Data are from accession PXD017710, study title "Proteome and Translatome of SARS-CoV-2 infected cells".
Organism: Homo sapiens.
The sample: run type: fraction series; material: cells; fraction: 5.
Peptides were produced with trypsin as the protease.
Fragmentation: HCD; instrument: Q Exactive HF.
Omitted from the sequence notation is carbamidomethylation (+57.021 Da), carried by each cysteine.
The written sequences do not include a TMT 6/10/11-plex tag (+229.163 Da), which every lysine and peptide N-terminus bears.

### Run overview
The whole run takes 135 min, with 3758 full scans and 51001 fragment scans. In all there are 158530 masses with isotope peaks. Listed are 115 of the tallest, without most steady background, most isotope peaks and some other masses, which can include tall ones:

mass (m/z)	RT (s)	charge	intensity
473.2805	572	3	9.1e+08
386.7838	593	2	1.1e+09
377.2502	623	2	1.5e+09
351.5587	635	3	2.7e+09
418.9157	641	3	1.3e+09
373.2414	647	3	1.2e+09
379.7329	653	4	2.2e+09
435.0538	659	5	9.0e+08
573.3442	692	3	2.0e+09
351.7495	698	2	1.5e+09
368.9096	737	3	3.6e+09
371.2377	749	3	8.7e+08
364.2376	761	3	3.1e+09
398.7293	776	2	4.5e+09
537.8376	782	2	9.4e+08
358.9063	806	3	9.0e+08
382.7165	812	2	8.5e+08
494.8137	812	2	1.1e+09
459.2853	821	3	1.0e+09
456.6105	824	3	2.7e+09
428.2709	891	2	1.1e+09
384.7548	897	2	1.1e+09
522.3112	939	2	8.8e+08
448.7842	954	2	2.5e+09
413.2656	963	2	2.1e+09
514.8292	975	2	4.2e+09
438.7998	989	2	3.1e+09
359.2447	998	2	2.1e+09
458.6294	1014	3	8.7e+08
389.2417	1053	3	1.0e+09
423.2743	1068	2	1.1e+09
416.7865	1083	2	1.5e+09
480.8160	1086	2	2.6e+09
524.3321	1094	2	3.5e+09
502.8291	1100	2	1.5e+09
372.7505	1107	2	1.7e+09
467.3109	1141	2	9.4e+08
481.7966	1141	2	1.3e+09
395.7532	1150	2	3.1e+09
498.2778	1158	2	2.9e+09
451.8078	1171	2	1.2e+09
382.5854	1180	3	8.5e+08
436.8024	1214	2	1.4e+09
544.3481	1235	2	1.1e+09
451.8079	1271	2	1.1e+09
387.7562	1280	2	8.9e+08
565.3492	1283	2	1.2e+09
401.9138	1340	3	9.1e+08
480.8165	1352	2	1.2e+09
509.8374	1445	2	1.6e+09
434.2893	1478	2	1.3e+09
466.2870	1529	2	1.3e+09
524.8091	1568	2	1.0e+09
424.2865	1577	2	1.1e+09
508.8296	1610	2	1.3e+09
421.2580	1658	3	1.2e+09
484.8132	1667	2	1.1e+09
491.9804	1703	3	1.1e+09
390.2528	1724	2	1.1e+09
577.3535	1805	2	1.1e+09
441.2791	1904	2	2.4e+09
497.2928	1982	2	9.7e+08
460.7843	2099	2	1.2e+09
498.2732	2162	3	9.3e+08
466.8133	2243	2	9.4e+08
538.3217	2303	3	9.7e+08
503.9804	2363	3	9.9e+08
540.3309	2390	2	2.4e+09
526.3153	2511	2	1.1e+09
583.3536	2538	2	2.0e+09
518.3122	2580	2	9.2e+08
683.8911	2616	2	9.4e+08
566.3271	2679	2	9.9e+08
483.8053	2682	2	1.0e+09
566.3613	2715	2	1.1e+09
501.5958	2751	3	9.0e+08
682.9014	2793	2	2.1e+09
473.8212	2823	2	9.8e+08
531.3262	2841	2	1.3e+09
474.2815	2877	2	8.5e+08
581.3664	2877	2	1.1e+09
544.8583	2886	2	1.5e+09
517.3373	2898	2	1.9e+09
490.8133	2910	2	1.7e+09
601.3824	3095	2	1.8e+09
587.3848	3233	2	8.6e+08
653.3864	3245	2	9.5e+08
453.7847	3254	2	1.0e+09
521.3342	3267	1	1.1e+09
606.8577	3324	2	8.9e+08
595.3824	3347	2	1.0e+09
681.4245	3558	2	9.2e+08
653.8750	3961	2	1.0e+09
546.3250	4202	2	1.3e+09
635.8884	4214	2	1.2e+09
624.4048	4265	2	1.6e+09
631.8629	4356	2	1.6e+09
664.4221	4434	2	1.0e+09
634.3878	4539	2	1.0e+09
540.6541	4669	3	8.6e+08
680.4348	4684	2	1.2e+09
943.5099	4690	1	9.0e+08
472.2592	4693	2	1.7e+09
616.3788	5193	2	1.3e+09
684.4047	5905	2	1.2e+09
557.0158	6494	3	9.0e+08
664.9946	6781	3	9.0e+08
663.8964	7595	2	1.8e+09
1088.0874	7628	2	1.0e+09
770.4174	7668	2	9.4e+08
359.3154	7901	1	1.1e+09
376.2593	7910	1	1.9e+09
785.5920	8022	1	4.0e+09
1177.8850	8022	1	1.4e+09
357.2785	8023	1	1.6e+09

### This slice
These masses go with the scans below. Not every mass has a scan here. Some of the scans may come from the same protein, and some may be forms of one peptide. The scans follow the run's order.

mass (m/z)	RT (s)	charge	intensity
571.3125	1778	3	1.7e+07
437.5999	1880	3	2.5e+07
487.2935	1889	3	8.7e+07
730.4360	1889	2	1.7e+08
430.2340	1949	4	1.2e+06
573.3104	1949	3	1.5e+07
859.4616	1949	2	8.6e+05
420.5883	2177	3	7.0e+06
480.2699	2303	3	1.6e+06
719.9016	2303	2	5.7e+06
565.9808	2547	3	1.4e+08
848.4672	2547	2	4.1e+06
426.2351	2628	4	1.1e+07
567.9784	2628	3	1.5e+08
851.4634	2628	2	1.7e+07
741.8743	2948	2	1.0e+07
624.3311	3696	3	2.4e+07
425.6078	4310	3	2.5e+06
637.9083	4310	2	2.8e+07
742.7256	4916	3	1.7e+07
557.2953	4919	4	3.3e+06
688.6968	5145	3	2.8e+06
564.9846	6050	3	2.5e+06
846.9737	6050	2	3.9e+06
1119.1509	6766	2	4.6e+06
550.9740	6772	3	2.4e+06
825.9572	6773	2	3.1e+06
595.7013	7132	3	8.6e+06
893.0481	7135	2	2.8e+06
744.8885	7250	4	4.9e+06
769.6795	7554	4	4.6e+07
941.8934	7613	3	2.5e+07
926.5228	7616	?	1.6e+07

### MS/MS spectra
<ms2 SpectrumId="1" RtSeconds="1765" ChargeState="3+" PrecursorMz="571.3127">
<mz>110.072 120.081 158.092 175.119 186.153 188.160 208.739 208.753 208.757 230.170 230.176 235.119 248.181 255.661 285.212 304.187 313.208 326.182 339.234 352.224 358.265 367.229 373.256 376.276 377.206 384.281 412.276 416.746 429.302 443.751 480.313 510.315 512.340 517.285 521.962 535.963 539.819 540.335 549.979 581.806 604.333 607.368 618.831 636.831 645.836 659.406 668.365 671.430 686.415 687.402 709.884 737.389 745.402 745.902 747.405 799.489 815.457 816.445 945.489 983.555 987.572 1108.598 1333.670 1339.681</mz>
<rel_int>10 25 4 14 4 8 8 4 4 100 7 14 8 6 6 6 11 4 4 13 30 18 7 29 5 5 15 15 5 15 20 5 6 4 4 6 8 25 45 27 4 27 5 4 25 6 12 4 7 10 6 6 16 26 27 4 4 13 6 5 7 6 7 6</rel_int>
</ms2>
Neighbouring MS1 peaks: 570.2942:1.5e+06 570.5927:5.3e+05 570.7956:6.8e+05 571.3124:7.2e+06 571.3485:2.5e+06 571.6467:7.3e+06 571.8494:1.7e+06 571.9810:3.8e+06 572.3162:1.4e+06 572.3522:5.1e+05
Interpretation: M(ox)VQFEENGRK
ID confidence: almost certain, 99%
Source protein: T-complex protein 1 subunit gamma (CCT3, P49368)
Ions assigned:
m/z 376.276: y1
m/z 352.224: y4²⁺
m/z 416.746: y5²⁺
m/z 1108.598: y7
m/z 618.831: y8²⁺
m/z 668.365: y9²⁺
m/z 377.206: b1
m/z 604.333: b3
m/z 358.265: y1-H2O
m/z 686.415: y4-NH3
m/z 815.457: y5-NH3
m/z 412.276: b2-CH4SO
m/z 540.335: b3-CH4SO
m/z 687.402: b4-CH4SO
m/z 816.445: b5-CH4SO
m/z 945.489: b6-CH4SO
m/z 549.979: precursor-CH4SO³⁺
m/z 120.081: F immonium
m/z 230.170: cleaved tag

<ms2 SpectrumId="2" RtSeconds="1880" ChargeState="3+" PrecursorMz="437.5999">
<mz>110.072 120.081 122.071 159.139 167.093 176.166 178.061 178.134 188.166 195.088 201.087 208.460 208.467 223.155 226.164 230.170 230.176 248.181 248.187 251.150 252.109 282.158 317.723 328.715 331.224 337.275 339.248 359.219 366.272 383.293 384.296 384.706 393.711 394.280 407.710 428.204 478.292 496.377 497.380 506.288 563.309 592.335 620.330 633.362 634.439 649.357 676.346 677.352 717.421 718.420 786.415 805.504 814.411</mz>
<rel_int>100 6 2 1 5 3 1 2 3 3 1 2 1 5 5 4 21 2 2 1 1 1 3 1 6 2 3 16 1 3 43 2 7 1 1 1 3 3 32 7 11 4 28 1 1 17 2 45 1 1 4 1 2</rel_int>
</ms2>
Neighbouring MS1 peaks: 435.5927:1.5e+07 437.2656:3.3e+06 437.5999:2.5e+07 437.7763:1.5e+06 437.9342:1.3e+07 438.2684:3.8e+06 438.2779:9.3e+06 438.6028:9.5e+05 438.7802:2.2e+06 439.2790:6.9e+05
Interpretation: unidentified

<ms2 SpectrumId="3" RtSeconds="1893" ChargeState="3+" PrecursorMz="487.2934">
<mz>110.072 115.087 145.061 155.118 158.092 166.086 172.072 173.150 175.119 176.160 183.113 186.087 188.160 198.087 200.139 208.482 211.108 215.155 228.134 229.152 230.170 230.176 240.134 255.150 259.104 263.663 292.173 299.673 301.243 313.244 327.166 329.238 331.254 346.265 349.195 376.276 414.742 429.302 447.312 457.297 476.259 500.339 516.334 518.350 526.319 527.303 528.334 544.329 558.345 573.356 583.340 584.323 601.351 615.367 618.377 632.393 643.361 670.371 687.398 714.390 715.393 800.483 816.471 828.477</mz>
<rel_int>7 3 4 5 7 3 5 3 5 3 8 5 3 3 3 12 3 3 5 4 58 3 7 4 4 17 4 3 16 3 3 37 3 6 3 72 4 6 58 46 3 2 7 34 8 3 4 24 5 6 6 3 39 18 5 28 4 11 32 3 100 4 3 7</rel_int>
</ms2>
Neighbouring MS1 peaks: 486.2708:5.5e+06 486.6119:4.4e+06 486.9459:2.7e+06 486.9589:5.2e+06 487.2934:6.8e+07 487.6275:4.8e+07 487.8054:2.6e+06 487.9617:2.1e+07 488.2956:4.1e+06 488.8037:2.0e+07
Interpretation: VQSGNINAAK
ID confidence: almost certain, 99%
Source protein: T-complex protein 1 subunit gamma (CCT3, P49368)
Ions assigned:
m/z 376.276: y1
m/z 447.312: y2
m/z 518.350: y3
m/z 632.393: y4
m/z 329.238: b1
m/z 457.297: b2
m/z 544.329: b3
m/z 601.351: b4
m/z 715.393: b5
m/z 828.477: b6
m/z 500.339: y3-H2O
m/z 615.367: y4-NH3
m/z 526.319: b3-H2O
m/z 527.303: b3-NH3
m/z 583.340: b4-H2O
m/z 584.323: b4-NH3
m/z 301.243: a1
m/z 429.302: a2
m/z 516.334: a3
m/z 573.356: a4
m/z 687.398: a5
m/z 800.483: a6
m/z 145.061: int(SG)
m/z 158.092: int(NA-CO)
m/z 172.072: int(GN)
m/z 186.087: int(NA)
m/z 200.139: int(NI-CO)
m/z 228.134: int(NI)
m/z 259.104: int(SGN)
m/z 230.170: cleaved tag

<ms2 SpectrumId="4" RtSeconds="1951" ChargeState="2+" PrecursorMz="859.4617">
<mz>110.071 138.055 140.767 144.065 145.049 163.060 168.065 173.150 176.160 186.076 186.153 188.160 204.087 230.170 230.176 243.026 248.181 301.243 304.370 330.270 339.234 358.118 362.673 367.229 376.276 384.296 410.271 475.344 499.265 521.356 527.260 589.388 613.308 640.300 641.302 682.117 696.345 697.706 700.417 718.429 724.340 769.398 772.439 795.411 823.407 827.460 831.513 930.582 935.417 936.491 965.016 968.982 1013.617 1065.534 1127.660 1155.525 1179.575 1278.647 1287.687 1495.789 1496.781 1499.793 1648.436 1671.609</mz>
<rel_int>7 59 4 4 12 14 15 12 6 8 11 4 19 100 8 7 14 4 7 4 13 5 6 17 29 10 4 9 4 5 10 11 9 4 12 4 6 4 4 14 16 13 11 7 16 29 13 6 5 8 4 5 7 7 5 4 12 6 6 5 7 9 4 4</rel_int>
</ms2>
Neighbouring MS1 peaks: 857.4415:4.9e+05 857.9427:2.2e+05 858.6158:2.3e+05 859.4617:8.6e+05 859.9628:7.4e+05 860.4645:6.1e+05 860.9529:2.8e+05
Interpretation: HCNM(ox)VLENVK
ID confidence: almost certain, 99%
Source protein: Small nuclear ribonucleoprotein Sm D2 (SNRPD2, P62316)
Ions assigned:
m/z 376.276: y1
m/z 475.344: y2
m/z 589.388: y3
m/z 718.429: y4
m/z 831.513: y5
m/z 930.582: y6
m/z 367.229: b1
m/z 527.260: b2
m/z 641.302: b3
m/z 700.417: y4-H2O
m/z 1013.617: y7-CH4SO
m/z 1127.660: y8-CH4SO
m/z 1287.687: y9-CH4SO
m/z 724.340: b4-CH4SO
m/z 823.407: b5-CH4SO
m/z 936.491: b6-CH4SO
m/z 1065.534: b7-CH4SO
m/z 1179.575: b8-CH4SO
m/z 1278.647: b9-CH4SO
m/z 339.234: a1
m/z 499.265: a2
m/z 613.308: a3
m/z 827.460: precursor-CH4SO²⁺
m/z 110.071: H immonium
m/z 230.170: cleaved tag

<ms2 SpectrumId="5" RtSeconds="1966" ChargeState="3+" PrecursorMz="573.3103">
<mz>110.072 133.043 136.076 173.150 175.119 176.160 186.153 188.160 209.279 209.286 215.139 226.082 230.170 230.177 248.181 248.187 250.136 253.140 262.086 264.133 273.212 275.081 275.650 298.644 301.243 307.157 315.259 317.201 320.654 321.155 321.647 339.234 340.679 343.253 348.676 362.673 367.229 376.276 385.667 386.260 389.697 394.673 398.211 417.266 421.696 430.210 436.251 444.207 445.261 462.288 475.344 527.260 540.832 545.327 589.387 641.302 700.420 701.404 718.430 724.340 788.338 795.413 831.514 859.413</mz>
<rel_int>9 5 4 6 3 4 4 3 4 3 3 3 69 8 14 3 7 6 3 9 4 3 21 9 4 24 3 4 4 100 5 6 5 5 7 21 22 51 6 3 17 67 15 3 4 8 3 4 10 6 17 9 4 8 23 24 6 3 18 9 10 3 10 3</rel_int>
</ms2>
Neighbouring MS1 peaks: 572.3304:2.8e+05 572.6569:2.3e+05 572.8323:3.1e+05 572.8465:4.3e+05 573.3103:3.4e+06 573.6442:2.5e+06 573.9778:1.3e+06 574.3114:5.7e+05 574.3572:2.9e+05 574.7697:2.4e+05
Same neutral mass as scan 4, at another charge and at about the same time. Shared peaks include scan 4's b1, b2, b3, y1, y2, y3, y4 and y5.
Interpretation: HCNM(ox)VLENVK
ID confidence: almost certain, 99%
Source protein: Small nuclear ribonucleoprotein Sm D2 (SNRPD2, P62316)
Ions assigned:
m/z 376.276: y1
m/z 475.344: y2
m/z 589.387: y3
m/z 718.430: y4
m/z 831.514: y5
m/z 367.229: b1
m/z 527.260: b2
m/z 264.133: b2²⁺
m/z 641.302: b3
m/z 321.155: b3²⁺
m/z 788.338: b4
m/z 394.673: b4²⁺
m/z 444.207: b5²⁺
m/z 700.420: y4-H2O
m/z 701.404: y4-NH3
m/z 724.340: b4-CH4SO
m/z 385.667: b4-H2O²⁺
m/z 339.234: a1
m/z 262.086: int(NM(ox))
m/z 275.081: int(CN)
m/z 110.072: H immonium
m/z 133.043: C(cam) immonium
m/z 230.170: cleaved tag

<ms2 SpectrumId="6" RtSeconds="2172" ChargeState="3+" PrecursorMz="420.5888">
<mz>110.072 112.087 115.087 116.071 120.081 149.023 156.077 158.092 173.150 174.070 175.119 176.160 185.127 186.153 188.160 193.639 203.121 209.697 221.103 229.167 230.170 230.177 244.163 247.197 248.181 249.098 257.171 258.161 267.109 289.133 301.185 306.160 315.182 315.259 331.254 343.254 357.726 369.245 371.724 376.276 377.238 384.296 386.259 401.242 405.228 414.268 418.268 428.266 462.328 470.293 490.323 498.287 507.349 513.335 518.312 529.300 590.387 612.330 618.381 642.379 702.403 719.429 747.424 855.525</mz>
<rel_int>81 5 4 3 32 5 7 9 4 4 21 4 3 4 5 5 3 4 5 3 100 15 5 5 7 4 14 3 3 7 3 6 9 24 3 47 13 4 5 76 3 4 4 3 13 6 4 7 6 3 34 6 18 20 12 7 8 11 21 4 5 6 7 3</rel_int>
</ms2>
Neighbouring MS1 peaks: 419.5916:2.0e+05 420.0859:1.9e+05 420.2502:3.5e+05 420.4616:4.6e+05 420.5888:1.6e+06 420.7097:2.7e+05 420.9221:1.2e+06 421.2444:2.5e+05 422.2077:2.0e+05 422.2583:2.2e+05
Interpretation: RENILVMR
ID confidence: almost certain, 99%
Source protein: Pre-mRNA-splicing regulator WTAP (WTAP, Q15007)
Ions assigned:
m/z 175.119: y1
m/z 306.160: y2
m/z 405.228: y3
m/z 518.312: y4
m/z 193.639: b1²⁺
m/z 258.161: b2²⁺
m/z 315.182: b3²⁺
m/z 371.724: b4²⁺
m/z 855.525: b5
m/z 428.266: b5²⁺
m/z 158.092: y1-NH3
m/z 289.133: y2-NH3
m/z 498.287: b2-NH3
m/z 612.330: b3-NH3
m/z 112.087: R-NH3 immonium
m/z 230.170: cleaved tag

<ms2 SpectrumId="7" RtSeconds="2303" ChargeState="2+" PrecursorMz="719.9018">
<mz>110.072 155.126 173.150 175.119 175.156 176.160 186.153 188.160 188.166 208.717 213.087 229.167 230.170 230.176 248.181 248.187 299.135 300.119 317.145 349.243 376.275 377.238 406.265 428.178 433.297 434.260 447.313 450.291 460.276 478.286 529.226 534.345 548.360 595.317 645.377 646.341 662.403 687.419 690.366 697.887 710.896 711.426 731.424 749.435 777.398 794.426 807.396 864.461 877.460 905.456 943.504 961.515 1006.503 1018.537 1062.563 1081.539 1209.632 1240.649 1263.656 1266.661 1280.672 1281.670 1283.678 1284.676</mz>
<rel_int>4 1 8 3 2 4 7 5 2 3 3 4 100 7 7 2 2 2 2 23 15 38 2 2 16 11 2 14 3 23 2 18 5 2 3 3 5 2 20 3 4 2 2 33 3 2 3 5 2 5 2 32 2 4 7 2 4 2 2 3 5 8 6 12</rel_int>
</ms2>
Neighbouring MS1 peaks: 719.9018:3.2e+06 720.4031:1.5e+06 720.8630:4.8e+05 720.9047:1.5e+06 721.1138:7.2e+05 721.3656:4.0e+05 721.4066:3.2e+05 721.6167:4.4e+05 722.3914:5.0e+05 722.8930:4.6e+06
Interpretation: FTPDSQTGK
ID confidence: almost certain, 99%
Source protein: Pre-mRNA-splicing regulator WTAP (WTAP, Q15007)
Ions assigned:
m/z 376.275: y1
m/z 433.297: y2
m/z 534.345: y3
m/z 662.403: y4
m/z 749.435: y5
m/z 864.461: y6
m/z 961.515: y7
m/z 1062.563: y8
m/z 377.238: b1
m/z 478.286: b2
m/z 690.366: b4
m/z 777.398: b5
m/z 905.456: b6
m/z 1006.503: b7
m/z 645.377: y4-NH3
m/z 731.424: y5-H2O
m/z 943.504: y7-H2O
m/z 460.276: b2-H2O
m/z 349.243: a1
m/z 450.291: a2
m/z 877.460: a6
m/z 710.896: precursor-H2O²⁺
m/z 213.087: int(PD)
m/z 299.135: int(SQT-H2O)
m/z 300.119: int(PDS)
m/z 317.145: int(SQT)
m/z 428.178: int(PDSQ)
m/z 529.226: int(PDSQT)
m/z 230.170: cleaved tag

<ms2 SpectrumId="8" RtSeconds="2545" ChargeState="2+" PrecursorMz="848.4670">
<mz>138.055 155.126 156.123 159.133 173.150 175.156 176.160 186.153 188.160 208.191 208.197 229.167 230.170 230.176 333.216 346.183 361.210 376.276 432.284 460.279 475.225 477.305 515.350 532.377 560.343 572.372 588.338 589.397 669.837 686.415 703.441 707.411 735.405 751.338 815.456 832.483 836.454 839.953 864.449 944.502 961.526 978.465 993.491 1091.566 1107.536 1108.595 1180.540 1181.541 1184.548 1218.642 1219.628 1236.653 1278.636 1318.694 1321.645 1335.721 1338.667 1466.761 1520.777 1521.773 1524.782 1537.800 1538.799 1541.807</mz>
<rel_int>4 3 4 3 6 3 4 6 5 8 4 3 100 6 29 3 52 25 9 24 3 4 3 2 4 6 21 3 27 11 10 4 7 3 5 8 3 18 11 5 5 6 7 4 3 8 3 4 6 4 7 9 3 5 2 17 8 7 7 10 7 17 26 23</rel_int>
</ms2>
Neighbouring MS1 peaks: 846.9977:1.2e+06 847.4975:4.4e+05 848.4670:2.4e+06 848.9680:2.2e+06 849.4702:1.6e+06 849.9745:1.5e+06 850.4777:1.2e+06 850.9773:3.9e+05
Relative to scan 1, the neutral mass is about 16.00 Da lighter. Recurring here: that scan's y1 and y7. Shifted by that mass: that scan's b1 to 361.210, b3 to 588.338.
Interpretation: MVQFEENGRK
ID confidence: almost certain, 99%
Source protein: T-complex protein 1 subunit gamma (CCT3, P49368)
Ions assigned:
m/z 376.276: y1
m/z 532.377: y2
m/z 589.397: y3
m/z 703.441: y4
m/z 832.483: y5
m/z 961.526: y6
m/z 1108.595: y7
m/z 1236.653: y8
m/z 1335.721: y9
m/z 361.210: b1
m/z 460.279: b2
m/z 588.338: b3
m/z 735.405: b4
m/z 864.449: b5
m/z 993.491: b6
m/z 1107.536: b7
m/z 515.350: y2-NH3
m/z 572.372: y3-NH3
m/z 686.415: y4-NH3
m/z 815.456: y5-NH3
m/z 944.502: y6-NH3
m/z 1091.566: y7-NH3
m/z 1218.642: y8-H2O
m/z 1219.628: y8-NH3
m/z 1318.694: y9-NH3
m/z 333.216: a1
m/z 432.284: a2
m/z 560.343: a3
m/z 707.411: a4
m/z 836.454: a5
m/z 839.953: precursor-NH3²⁺
m/z 230.170: cleaved tag

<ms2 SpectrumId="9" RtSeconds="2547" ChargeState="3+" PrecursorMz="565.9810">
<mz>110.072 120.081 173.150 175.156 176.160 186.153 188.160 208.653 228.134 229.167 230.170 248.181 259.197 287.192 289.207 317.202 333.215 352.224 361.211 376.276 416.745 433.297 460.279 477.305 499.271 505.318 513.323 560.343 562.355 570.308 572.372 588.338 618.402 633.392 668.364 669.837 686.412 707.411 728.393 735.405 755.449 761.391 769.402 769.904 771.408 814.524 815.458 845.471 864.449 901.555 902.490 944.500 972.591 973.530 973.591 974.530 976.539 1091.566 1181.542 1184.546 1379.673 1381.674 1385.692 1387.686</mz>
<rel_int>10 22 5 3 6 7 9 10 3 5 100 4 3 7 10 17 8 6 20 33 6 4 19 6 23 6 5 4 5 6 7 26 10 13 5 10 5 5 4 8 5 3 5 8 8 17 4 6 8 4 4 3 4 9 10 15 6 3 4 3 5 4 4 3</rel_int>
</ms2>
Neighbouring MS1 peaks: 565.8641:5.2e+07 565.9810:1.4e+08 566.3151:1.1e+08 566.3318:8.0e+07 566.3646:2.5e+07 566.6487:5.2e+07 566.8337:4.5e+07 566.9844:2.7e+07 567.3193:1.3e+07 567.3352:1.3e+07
The same neutral mass as scan 8, in a different charge state and at about the same time. The peaks in common include scan 8's b1, b2, b3, b4, b5 and y1.
Interpretation: MVQFEENGRK
ID confidence: almost certain, 99%
Source protein: T-complex protein 1 subunit gamma (CCT3, P49368)
Ions assigned:
m/z 376.276: y1
m/z 352.224: y4²⁺
m/z 416.745: y5²⁺
m/z 668.364: y9²⁺
m/z 361.211: b1
m/z 460.279: b2
m/z 588.338: b3
m/z 735.405: b4
m/z 864.449: b5
m/z 572.372: y3-NH3
m/z 686.412: y4-NH3
m/z 815.458: y5-NH3
m/z 944.500: y6-NH3
m/z 1091.566: y7-NH3
m/z 333.215: a1
m/z 560.343: a3
m/z 707.411: a4
m/z 120.081: F immonium
m/z 230.170: cleaved tag

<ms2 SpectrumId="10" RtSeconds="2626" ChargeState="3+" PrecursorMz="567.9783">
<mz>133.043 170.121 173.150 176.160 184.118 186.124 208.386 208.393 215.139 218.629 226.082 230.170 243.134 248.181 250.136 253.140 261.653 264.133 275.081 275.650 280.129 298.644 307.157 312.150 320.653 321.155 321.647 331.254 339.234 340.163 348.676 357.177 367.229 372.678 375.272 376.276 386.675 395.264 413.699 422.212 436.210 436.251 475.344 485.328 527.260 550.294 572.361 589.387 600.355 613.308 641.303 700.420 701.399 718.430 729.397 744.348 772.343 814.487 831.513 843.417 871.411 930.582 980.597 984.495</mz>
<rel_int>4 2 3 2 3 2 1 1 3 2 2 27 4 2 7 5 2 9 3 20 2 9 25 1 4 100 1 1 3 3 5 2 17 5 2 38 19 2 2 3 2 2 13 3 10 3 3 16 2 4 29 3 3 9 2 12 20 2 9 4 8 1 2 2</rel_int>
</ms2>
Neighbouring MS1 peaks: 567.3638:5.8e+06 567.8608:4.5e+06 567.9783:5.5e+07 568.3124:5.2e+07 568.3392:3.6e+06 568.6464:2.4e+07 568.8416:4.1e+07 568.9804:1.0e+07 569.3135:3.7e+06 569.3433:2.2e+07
Against scan 4, this peptide measures about 16.00 Da lighter. Shared peaks include scan 4's b2, b3, y1, y2, y3, y4, y5 and y6.
Interpretation: HCNMVLENVK
ID confidence: almost certain, 99%
Source protein: Small nuclear ribonucleoprotein Sm D2 (SNRPD2, P62316)
Ions assigned:
m/z 376.276: y1
m/z 475.344: y2
m/z 589.387: y3
m/z 718.430: y4
m/z 831.513: y5
m/z 930.582: y6
m/z 367.229: b1
m/z 184.118: b1²⁺
m/z 527.260: b2
m/z 264.133: b2²⁺
m/z 641.303: b3
m/z 321.155: b3²⁺
m/z 772.343: b4
m/z 386.675: b4²⁺
m/z 871.411: b5
m/z 436.210: b5²⁺
m/z 984.495: b6
m/z 572.361: y3-NH3
m/z 700.420: y4-H2O
m/z 701.399: y4-NH3
m/z 814.487: y5-NH3
m/z 312.150: b3-H2O²⁺
m/z 339.234: a1
m/z 613.308: a3
m/z 744.348: a4
m/z 843.417: a5
m/z 215.139: int(LE-CO)
m/z 243.134: int(LE)
m/z 275.081: int(CN)
m/z 357.177: int(LEN)
m/z 133.043: C(cam) immonium
m/z 230.170: cleaved tag

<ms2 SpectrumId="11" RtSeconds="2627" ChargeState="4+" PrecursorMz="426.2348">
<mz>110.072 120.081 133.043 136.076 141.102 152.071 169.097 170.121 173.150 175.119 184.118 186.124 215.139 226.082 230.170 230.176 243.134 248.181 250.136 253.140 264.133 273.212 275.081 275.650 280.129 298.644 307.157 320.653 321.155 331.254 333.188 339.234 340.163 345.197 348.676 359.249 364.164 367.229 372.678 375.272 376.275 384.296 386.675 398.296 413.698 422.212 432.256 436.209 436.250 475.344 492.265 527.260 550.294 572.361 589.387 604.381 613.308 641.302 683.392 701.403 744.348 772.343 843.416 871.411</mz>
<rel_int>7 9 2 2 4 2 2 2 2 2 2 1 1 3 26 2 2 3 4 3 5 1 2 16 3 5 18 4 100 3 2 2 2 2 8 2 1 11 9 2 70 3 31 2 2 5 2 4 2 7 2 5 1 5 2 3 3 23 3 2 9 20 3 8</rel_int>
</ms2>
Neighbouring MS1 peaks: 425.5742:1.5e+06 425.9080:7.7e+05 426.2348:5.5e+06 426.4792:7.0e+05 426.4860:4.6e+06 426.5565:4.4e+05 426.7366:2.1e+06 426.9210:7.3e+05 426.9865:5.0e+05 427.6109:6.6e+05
Same neutral mass as scan 10, at another charge and at about the same time. Shared peaks include scan 10's b3²⁺, b4, b4²⁺, b5, b5²⁺, y1, y2 and y3.
Interpretation: HCNMVLENVK
ID confidence: almost certain, 99%
Source protein: Small nuclear ribonucleoprotein Sm D2 (SNRPD2, P62316)
Ions assigned:
m/z 376.275: y1
m/z 475.344: y2
m/z 589.387: y3
m/z 367.229: b1
m/z 184.118: b1²⁺
m/z 527.260: b2
m/z 264.133: b2²⁺
m/z 641.302: b3
m/z 321.155: b3²⁺
m/z 772.343: b4
m/z 386.675: b4²⁺
m/z 871.411: b5
m/z 436.209: b5²⁺
m/z 359.249: y1-NH3
m/z 572.361: y3-NH3
m/z 701.403: y4-NH3
m/z 339.234: a1
m/z 613.308: a3
m/z 744.348: a4
m/z 843.416: a5
m/z 215.139: int(LE-CO)
m/z 243.134: int(LE)
m/z 275.081: int(CN)
m/z 110.072: H immonium
m/z 133.043: C(cam) immonium
m/z 230.170: cleaved tag

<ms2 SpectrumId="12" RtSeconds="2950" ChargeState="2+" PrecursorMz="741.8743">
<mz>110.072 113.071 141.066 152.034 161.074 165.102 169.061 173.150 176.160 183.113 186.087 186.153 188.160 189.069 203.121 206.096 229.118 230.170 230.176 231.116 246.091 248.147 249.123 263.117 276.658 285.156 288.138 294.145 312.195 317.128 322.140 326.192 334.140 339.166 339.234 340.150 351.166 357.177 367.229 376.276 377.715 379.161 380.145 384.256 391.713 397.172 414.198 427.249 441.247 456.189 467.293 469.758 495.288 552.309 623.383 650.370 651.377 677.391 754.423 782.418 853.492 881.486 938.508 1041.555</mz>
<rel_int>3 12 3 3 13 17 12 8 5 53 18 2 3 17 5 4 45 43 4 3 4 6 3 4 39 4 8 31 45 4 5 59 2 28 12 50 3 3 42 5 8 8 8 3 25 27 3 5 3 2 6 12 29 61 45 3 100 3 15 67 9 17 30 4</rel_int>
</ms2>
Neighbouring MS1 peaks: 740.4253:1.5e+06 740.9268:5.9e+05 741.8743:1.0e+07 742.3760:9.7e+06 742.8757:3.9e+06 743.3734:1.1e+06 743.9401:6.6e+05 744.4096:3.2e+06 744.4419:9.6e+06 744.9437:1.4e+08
Interpretation: none found

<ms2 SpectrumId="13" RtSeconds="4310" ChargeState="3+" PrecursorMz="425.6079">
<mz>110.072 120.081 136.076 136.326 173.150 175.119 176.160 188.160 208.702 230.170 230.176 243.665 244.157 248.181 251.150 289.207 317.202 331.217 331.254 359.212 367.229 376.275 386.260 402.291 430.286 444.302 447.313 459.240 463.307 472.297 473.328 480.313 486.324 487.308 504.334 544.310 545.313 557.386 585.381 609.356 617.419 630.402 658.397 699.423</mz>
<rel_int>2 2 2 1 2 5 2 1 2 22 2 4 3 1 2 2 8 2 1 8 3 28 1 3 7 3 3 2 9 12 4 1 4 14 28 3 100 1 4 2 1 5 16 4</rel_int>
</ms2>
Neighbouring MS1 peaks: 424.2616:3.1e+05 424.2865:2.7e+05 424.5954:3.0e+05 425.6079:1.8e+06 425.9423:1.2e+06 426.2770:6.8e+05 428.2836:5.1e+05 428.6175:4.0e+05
Interpretation: SIDLIQK
ID confidence: highly likely, 85%
Not ruled out: SIDLLQK [less likely, 5%]; SIDILQK [less likely, 5%]
I/L variants: identical fragment masses.
Source protein: Choline-phosphate cytidylyltransferase A (PCYT1A, P49585) (or a close relative)
Ions assigned for the first candidate:
m/z 376.275: y1
m/z 504.334: y2
m/z 617.419: y3
m/z 317.202: b1
m/z 430.286: b2
m/z 545.313: b3
m/z 658.397: b4
m/z 486.324: y2-H2O
m/z 487.308: y2-NH3
m/z 244.157: y2-NH3²⁺
m/z 289.207: a1
m/z 402.291: a2
m/z 630.402: a4
m/z 230.170: cleaved tag

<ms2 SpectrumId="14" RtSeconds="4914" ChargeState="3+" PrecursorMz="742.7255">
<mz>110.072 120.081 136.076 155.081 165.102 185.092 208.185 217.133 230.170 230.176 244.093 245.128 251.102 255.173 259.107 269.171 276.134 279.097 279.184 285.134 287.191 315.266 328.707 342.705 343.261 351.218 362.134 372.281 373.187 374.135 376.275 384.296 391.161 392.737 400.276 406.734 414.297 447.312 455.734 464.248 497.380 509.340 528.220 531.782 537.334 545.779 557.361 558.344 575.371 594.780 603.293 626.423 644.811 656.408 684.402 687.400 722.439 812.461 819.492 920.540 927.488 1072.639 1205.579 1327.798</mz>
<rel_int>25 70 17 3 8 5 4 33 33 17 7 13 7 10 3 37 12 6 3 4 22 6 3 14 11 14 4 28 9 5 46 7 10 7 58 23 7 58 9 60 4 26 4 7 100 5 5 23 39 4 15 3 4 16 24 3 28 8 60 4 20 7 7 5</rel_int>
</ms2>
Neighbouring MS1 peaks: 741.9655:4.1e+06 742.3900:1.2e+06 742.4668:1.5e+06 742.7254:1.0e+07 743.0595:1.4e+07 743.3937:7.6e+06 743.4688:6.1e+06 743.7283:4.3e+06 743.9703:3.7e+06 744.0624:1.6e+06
Interpretation: GIHFQDYDTTPFQAK
ID confidence: almost certain, 99%
Source protein: 15-hydroxyprostaglandin dehydrogenase [NAD(+)] (HPGD, P15428)
Ions assigned:
m/z 376.275: y1
m/z 447.312: y2
m/z 575.371: y3
m/z 722.439: y4
m/z 819.492: y5
m/z 920.540: y6
m/z 287.191: b1
m/z 400.276: b2
m/z 537.334: b3
m/z 269.171: b3²⁺
m/z 684.402: b4
m/z 342.705: b4²⁺
m/z 812.461: b5
m/z 406.734: b5²⁺
m/z 927.488: b6
m/z 464.248: b6²⁺
m/z 545.779: b7²⁺
m/z 1205.579: b8
m/z 603.293: b8²⁺
m/z 557.361: y3-H2O
m/z 558.344: y3-NH3
m/z 455.734: b6-NH3²⁺
m/z 594.780: b8-NH3²⁺
m/z 644.811: b9-H2O²⁺
m/z 372.281: a2
m/z 509.340: a3
m/z 656.408: a4
m/z 217.133: int(PF-CO)
m/z 244.093: int(QD)
m/z 245.128: int(PF)
m/z 251.102: int(DY-CO)
m/z 276.134: int(FQ)
m/z 279.097: int(DY)
m/z 285.134: int(HF)
m/z 373.187: int(PFQ)
m/z 391.161: int(FQD)
m/z 528.220: int(HFQD)
m/z 110.072: H immonium
m/z 120.081: F immonium
m/z 136.076: Y immonium
m/z 230.170: cleaved tag

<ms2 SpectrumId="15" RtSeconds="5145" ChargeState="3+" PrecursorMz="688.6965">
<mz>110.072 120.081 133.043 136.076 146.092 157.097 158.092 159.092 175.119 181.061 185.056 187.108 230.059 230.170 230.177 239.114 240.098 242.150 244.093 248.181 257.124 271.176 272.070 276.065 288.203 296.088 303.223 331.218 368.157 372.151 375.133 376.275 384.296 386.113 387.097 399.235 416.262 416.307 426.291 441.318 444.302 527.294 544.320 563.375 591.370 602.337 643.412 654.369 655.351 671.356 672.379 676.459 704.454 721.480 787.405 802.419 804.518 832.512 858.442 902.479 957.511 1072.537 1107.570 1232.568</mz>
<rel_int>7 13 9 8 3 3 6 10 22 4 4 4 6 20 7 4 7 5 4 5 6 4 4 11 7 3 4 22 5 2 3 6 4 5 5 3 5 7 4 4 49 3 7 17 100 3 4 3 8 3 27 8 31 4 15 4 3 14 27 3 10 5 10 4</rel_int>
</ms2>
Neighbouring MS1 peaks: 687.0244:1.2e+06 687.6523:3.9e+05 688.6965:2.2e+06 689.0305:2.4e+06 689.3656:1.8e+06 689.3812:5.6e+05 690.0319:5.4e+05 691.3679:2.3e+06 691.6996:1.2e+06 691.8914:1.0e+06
Interpretation: TLFIQCDVADQQQLR
ID confidence: almost certain, 99%
Source protein: 15-hydroxyprostaglandin dehydrogenase [NAD(+)] (HPGD, P15428)
Ions assigned:
m/z 175.119: y1
m/z 288.203: y2
m/z 416.262: y3
m/z 544.320: y4
m/z 672.379: y5
m/z 787.405: y6
m/z 858.442: y7
m/z 957.511: y8
m/z 1072.537: y9
m/z 1232.568: y10
m/z 331.218: b1
m/z 444.302: b2
m/z 591.370: b3
m/z 704.454: b4
m/z 832.512: b5
m/z 1107.570: b7
m/z 158.092: y1-NH3
m/z 271.176: y2-NH3
m/z 399.235: y3-NH3
m/z 527.294: y4-NH3
m/z 655.351: y5-NH3
m/z 426.291: b2-H2O
m/z 303.223: a1
m/z 416.307: a2
m/z 563.375: a3
m/z 676.459: a4
m/z 804.518: a5
m/z 242.150: int(IQ)
m/z 244.093: int(DQ)
m/z 257.124: int(QQ)
m/z 276.065: int(CD)
m/z 372.151: int(DQQ)
m/z 375.133: int(CDV)
m/z 120.081: F immonium
m/z 133.043: C(cam) immonium
m/z 230.170: cleaved tag

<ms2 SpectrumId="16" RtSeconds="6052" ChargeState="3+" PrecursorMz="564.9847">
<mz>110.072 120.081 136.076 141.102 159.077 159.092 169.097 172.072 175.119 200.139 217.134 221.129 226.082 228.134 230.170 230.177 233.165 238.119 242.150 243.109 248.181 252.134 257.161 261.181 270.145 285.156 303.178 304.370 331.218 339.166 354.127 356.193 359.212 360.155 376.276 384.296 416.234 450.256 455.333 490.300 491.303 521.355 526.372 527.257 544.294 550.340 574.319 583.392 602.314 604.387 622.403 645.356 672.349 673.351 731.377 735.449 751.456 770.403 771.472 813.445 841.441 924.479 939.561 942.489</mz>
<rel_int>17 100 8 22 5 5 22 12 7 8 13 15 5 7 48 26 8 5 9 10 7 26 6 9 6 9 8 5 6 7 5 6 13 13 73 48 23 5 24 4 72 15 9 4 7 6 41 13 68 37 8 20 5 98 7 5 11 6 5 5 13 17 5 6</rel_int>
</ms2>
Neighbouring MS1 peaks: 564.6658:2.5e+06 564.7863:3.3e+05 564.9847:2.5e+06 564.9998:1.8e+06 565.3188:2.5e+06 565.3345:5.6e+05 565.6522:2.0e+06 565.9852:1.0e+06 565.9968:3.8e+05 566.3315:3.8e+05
Interpretation: EGWAPATFIDK
ID confidence: almost certain, 99%
Source protein: SH3 and PX domain-containing protein 2B (SH3PXD2B, A1X283)
Ions assigned:
m/z 376.276: y1
m/z 491.303: y2
m/z 604.387: y3
m/z 751.456: y4
m/z 359.212: b1
m/z 416.234: b2
m/z 602.314: b3
m/z 673.351: b4
m/z 770.403: b5
m/z 841.441: b6
m/z 942.489: b7
m/z 924.479: b7-H2O
m/z 331.218: a1
m/z 574.319: a3
m/z 645.356: a4
m/z 813.445: a6
m/z 141.102: int(AP-CO)
m/z 169.097: int(AP)
m/z 252.134: int(PAT-H2O)
m/z 270.145: int(PAT)
m/z 120.081: F immonium
m/z 159.092: W immonium
m/z 230.170: cleaved tag

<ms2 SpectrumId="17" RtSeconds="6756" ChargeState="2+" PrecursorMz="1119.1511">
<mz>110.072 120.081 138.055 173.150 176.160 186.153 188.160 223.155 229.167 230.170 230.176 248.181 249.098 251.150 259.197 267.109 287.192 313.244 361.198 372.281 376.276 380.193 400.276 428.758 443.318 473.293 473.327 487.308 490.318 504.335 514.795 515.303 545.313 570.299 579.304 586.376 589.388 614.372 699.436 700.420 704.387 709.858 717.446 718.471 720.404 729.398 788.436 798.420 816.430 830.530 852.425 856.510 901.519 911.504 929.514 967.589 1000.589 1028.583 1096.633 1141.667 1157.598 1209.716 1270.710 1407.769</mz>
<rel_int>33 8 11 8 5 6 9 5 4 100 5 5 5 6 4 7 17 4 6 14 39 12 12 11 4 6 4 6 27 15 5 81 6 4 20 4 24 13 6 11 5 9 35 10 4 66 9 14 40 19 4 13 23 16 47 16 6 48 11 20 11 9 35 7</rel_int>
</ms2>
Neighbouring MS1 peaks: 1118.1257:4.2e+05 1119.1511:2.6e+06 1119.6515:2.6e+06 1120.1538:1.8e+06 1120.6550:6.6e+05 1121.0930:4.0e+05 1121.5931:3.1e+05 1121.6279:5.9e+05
Interpretation: GLDVDSLVIEHIQVNK
ID confidence: almost certain, 99%
Source protein: Large ribosomal subunit protein uL22 (RPL17, P18621)
Ions assigned:
m/z 376.276: y1
m/z 490.318: y2
m/z 589.388: y3
m/z 717.446: y4
m/z 830.530: y5
m/z 967.589: y6
m/z 1096.633: y7
m/z 1209.716: y8
m/z 287.192: b1
m/z 400.276: b2
m/z 515.303: b3
m/z 614.372: b4
m/z 729.398: b5
m/z 816.430: b6
m/z 929.514: b7
m/z 1028.583: b8
m/z 1141.667: b9
m/z 1270.710: b10
m/z 1407.769: b11
m/z 704.387: b11²⁺
m/z 473.293: y2-NH3
m/z 699.436: y4-H2O
m/z 700.420: y4-NH3
m/z 798.420: b6-H2O
m/z 911.504: b7-H2O
m/z 259.197: a1
m/z 372.281: a2
m/z 487.308: a3
m/z 586.376: a4
m/z 788.436: a6
m/z 901.519: a7
m/z 1000.589: a8
m/z 223.155: int(HI-CO)
m/z 249.098: int(EH-H2O)
m/z 251.150: int(HI)
m/z 267.109: int(EH)
m/z 380.193: int(IEH)
m/z 110.072: H immonium
m/z 230.170: cleaved tag

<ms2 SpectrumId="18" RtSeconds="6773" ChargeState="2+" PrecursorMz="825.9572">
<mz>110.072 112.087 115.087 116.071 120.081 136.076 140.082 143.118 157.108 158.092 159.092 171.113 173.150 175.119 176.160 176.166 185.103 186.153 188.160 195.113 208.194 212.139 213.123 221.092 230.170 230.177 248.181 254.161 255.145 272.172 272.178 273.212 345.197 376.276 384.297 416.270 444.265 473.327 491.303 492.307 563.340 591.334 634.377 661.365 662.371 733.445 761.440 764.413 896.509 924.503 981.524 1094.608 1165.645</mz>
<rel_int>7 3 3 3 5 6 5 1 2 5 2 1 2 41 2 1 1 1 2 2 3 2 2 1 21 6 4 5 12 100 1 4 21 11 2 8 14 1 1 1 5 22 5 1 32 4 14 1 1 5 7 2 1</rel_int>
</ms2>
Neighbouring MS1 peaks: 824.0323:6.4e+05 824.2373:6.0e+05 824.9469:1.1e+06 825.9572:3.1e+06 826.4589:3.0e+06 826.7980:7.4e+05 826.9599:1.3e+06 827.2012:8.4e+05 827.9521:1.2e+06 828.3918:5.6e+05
Interpretation: DVFAVYGIAVDPR
ID confidence: almost certain, 99%
Source protein: DNA-directed RNA polymerase I subunit RPA1 (POLR1A, O95602)
Ions assigned:
m/z 175.119: y1
m/z 272.172: y2
m/z 345.197: b1
m/z 444.265: b2
m/z 591.334: b3
m/z 662.371: b4
m/z 761.440: b5
m/z 924.503: b6
m/z 981.524: b7
m/z 1094.608: b8
m/z 1165.645: b9
m/z 157.108: y1-H2O
m/z 158.092: y1-NH3
m/z 254.161: y2-H2O
m/z 255.145: y2-NH3
m/z 416.270: a2
m/z 563.340: a3
m/z 634.377: a4
m/z 733.445: a5
m/z 896.509: a6
m/z 143.118: int(AV-CO)
m/z 171.113: int(AV)
m/z 221.092: int(YG)
m/z 112.087: R-NH3 immonium
m/z 120.081: F immonium
m/z 136.076: Y immonium
m/z 230.170: cleaved tag

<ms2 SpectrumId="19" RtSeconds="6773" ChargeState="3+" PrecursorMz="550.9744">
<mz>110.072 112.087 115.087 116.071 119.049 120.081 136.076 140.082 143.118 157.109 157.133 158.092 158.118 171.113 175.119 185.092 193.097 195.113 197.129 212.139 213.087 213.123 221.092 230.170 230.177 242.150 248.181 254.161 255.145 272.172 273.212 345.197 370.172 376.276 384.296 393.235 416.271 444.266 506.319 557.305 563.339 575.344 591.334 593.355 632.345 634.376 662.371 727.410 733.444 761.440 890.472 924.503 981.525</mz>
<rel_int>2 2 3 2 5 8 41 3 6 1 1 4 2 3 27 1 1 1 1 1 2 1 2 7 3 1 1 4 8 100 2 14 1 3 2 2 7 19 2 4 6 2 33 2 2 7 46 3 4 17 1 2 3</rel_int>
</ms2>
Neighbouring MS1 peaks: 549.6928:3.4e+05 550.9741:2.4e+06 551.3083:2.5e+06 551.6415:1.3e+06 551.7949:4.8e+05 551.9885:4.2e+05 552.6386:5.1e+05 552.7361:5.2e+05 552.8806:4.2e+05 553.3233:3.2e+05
Same neutral mass as scan 18, at another charge and at about the same time. Recurring here: that scan's b2, b3, b4, b5, b6, b7, y1 and y2.
Interpretation: DVFAVYGIAVDPR
ID confidence: almost certain, 99%
Source protein: DNA-directed RNA polymerase I subunit RPA1 (POLR1A, O95602)
Ions assigned:
m/z 175.119: y1
m/z 272.172: y2
m/z 557.305: y5
m/z 727.410: y7
m/z 890.472: y8
m/z 345.197: b1
m/z 444.266: b2
m/z 591.334: b3
m/z 662.371: b4
m/z 761.440: b5
m/z 924.503: b6
m/z 981.525: b7
m/z 157.109: y1-H2O
m/z 158.092: y1-NH3
m/z 254.161: y2-H2O
m/z 255.145: y2-NH3
m/z 370.172: y3-NH3
m/z 416.271: a2
m/z 563.339: a3
m/z 634.376: a4
m/z 733.444: a5
m/z 143.118: int(AV-CO)
m/z 171.113: int(AV)
m/z 185.092: int(DP-CO)
m/z 193.097: int(YG-CO)
m/z 213.087: int(DP)
m/z 221.092: int(YG)
m/z 242.150: int(GIA)
m/z 112.087: R-NH3 immonium
m/z 120.081: F immonium
m/z 136.076: Y immonium
m/z 230.170: cleaved tag

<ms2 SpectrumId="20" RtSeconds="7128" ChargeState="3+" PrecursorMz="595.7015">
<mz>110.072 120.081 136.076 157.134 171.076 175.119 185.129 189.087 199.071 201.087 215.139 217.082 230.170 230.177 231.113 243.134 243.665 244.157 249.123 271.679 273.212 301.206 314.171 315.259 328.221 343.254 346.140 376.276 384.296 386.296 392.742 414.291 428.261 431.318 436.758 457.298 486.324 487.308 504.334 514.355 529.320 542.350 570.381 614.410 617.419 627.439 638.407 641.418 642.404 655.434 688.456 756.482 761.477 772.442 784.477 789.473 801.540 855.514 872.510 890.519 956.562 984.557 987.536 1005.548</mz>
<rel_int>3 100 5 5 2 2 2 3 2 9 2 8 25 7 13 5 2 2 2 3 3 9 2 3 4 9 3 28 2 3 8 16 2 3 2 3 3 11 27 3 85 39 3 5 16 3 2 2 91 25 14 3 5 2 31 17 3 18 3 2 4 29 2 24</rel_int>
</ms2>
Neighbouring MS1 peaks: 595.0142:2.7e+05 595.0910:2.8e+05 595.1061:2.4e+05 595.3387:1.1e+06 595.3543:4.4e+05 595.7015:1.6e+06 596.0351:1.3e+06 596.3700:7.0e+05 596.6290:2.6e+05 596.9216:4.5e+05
Interpretation: IAQLEAELALQK
ID confidence: almost certain, 99%
Source protein: Pre-mRNA-splicing regulator WTAP (WTAP, Q15007)
Ions assigned:
m/z 376.276: y1
m/z 504.334: y2
m/z 617.419: y3
m/z 688.456: y4
m/z 801.540: y5
m/z 343.254: b1
m/z 414.291: b2
m/z 542.350: b3
m/z 655.434: b4
m/z 784.477: b5
m/z 855.514: b6
m/z 984.557: b7
m/z 486.324: y2-H2O
m/z 487.308: y2-NH3
m/z 244.157: y2-NH3²⁺
m/z 638.407: b4-NH3
m/z 315.259: a1
m/z 386.296: a2
m/z 514.355: a3
m/z 627.439: a4
m/z 756.482: a5
m/z 956.562: a7
m/z 314.171: int(LEA)
m/z 230.170: cleaved tag

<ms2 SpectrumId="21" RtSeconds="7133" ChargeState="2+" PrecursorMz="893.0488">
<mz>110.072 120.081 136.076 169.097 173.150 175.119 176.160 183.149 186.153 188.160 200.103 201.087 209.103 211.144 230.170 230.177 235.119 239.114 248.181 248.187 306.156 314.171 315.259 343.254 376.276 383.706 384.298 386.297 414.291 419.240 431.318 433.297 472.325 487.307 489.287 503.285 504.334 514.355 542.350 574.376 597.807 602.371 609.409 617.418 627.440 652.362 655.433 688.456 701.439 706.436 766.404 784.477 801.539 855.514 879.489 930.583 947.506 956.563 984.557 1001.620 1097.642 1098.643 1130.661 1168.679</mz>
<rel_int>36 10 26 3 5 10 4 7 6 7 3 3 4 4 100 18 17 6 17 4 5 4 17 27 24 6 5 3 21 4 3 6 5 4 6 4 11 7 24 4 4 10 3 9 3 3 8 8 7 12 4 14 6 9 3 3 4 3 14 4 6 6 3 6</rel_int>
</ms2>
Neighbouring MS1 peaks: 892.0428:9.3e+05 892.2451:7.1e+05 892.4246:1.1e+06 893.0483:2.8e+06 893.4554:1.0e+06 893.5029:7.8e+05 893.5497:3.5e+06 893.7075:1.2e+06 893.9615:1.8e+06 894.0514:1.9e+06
The same neutral mass as scan 20, at another charge and at about the same time. Shared peaks include that scan's b5, b6, b7, y1, y2, y3, y4 and y5.
Interpretation: IAQLEAELALQK
ID confidence: almost certain, 99%
Source protein: Pre-mRNA-splicing regulator WTAP (WTAP, Q15007)
Ions assigned:
m/z 376.276: y1
m/z 504.334: y2
m/z 617.418: y3
m/z 688.456: y4
m/z 801.539: y5
m/z 930.583: y6
m/z 1001.620: y7
m/z 1130.661: y8
m/z 343.254: b1
m/z 414.291: b2
m/z 542.350: b3
m/z 655.433: b4
m/z 784.477: b5
m/z 855.514: b6
m/z 984.557: b7
m/z 1097.642: b8
m/z 1168.679: b9
m/z 487.307: y2-NH3
m/z 315.259: a1
m/z 386.297: a2
m/z 514.355: a3
m/z 627.440: a4
m/z 956.563: a7
m/z 314.171: int(LEA)
m/z 230.170: cleaved tag
m/z 1098.643: b8 13C

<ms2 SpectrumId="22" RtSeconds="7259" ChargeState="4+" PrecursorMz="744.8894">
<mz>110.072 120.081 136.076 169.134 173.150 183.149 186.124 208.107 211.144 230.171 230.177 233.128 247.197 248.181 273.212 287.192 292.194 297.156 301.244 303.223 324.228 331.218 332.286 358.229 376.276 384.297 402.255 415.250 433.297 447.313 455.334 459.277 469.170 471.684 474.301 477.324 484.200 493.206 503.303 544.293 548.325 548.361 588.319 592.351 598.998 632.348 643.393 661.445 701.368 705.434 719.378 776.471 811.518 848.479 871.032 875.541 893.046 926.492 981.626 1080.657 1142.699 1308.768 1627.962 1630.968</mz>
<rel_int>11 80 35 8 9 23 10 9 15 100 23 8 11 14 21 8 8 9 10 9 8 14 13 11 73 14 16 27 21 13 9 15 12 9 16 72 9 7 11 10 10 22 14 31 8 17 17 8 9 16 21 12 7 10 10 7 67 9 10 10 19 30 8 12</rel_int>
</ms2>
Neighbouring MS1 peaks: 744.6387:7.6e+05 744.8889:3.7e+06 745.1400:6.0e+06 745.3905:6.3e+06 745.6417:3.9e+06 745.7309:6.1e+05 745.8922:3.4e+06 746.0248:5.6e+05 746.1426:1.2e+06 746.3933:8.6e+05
Interpretation: unassigned

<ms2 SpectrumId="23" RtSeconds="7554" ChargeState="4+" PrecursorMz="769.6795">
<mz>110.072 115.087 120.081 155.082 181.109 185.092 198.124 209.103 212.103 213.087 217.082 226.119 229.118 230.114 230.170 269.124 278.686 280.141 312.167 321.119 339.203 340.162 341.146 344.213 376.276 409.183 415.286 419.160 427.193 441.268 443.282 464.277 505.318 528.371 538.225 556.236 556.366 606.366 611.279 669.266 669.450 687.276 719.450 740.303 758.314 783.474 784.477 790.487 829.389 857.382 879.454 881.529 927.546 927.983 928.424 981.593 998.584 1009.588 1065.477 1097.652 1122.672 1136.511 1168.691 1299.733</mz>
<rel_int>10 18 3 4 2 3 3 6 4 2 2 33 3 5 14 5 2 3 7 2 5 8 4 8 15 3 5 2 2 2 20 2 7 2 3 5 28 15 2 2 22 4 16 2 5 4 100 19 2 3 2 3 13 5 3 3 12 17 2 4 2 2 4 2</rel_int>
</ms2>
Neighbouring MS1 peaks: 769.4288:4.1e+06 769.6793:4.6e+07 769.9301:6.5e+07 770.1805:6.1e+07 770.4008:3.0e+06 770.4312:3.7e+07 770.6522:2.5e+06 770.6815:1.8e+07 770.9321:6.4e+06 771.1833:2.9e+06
Interpretation: NVLLDPQLVPGGGASEMAVAHALTEK
ID confidence: almost certain, 99%
Source protein: T-complex protein 1 subunit gamma (CCT3, P49368)
Ions assigned:
m/z 376.276: y1
m/z 505.318: y2
m/z 606.366: y3
m/z 719.450: y4
m/z 790.487: y5
m/z 927.546: y6
m/z 464.277: y6²⁺
m/z 998.584: y7
m/z 1097.652: y8
m/z 1168.691: y9
m/z 1299.733: y10
m/z 879.454: y16²⁺
m/z 927.983: y17²⁺
m/z 344.213: b1
m/z 443.282: b2
m/z 556.366: b3
m/z 669.450: b4
m/z 784.477: b5
m/z 881.529: b6
m/z 1009.588: b7
m/z 1122.672: b8
m/z 415.286: a2
m/z 528.371: a3
m/z 981.593: a7
m/z 155.082: int(PG)
m/z 181.109: int(AH-CO)
m/z 185.092: int(DP-CO)
m/z 198.124: int(PQ-CO)
m/z 209.103: int(AH)
m/z 212.103: int(PGG)
m/z 213.087: int(DP)
m/z 217.082: int(SE)
m/z 226.119: int(PQ)
m/z 229.118: int(LD)
m/z 269.124: int(PGGG)
m/z 280.141: int(AHA)
m/z 339.203: int(PQL)
m/z 340.162: int(PGGGA)
m/z 341.146: int(DPQ)
m/z 419.160: int(ASEM)
m/z 427.193: int(PGGGAS)
m/z 441.268: int(VLLD)
m/z 110.072: H immonium
m/z 230.170: cleaved tag

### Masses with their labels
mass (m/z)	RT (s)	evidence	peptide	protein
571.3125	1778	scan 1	M(ox)VQFEENGRK	CCT3
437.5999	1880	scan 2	unlabelled	-
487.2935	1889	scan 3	VQSGNINAAK	CCT3
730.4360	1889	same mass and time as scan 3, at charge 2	VQSGNINAAK	CCT3
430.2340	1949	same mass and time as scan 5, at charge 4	HCNM(ox)VLENVK	SNRPD2
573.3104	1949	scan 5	HCNM(ox)VLENVK	SNRPD2
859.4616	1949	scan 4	HCNM(ox)VLENVK	SNRPD2
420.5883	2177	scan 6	RENILVMR	WTAP
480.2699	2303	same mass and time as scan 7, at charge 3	FTPDSQTGK	WTAP
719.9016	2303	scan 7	FTPDSQTGK	WTAP
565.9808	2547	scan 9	MVQFEENGRK	CCT3
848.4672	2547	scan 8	MVQFEENGRK	CCT3
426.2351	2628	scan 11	HCNMVLENVK	SNRPD2
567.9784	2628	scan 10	HCNMVLENVK	SNRPD2
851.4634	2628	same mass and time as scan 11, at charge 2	HCNMVLENVK	SNRPD2
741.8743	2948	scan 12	unlabelled	-
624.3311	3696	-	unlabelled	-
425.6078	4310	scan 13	SIDLIQK	PCYT1A (or a close relative)
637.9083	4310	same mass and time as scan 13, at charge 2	SIDLIQK	PCYT1A (or a close relative)
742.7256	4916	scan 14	GIHFQDYDTTPFQAK	HPGD
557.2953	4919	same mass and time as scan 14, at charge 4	GIHFQDYDTTPFQAK	HPGD
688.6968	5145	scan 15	TLFIQCDVADQQQLR	HPGD
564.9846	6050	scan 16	EGWAPATFIDK	SH3PXD2B
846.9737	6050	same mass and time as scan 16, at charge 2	EGWAPATFIDK	SH3PXD2B
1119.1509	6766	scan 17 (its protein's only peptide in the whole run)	GLDVDSLVIEHIQVNK	RPL17 (rests on one peptide)
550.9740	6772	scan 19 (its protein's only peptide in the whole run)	DVFAVYGIAVDPR	POLR1A (rests on one peptide)
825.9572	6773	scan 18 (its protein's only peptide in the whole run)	DVFAVYGIAVDPR	POLR1A (rests on one peptide)
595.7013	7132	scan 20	IAQLEAELALQK	WTAP
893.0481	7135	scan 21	IAQLEAELALQK	WTAP
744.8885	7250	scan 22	unlabelled	-
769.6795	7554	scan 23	NVLLDPQLVPGGGASEMAVAHALTEK	CCT3
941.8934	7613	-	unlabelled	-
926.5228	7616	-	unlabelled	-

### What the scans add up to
- Scans 1, 3, 8, 9 and 23: 3 peptides of T-complex protein 1 subunit gamma (CCT3, P49368). These scans cover residues 22-31, 182-191 and 400-425 of its 545 residues.
- Scans 6, 7, 20 and 21: 3 peptides of Pre-mRNA-splicing regulator WTAP (WTAP, Q15007). These scans cover residues 72-79, 147-155 and 180-191 of its 396 residues.
- Scans 14 and 15: 2 peptides of 15-hydroxyprostaglandin dehydrogenase [NAD(+)] (HPGD, P15428). These scans cover residues 58-72 and 250-264 of its 266 residues.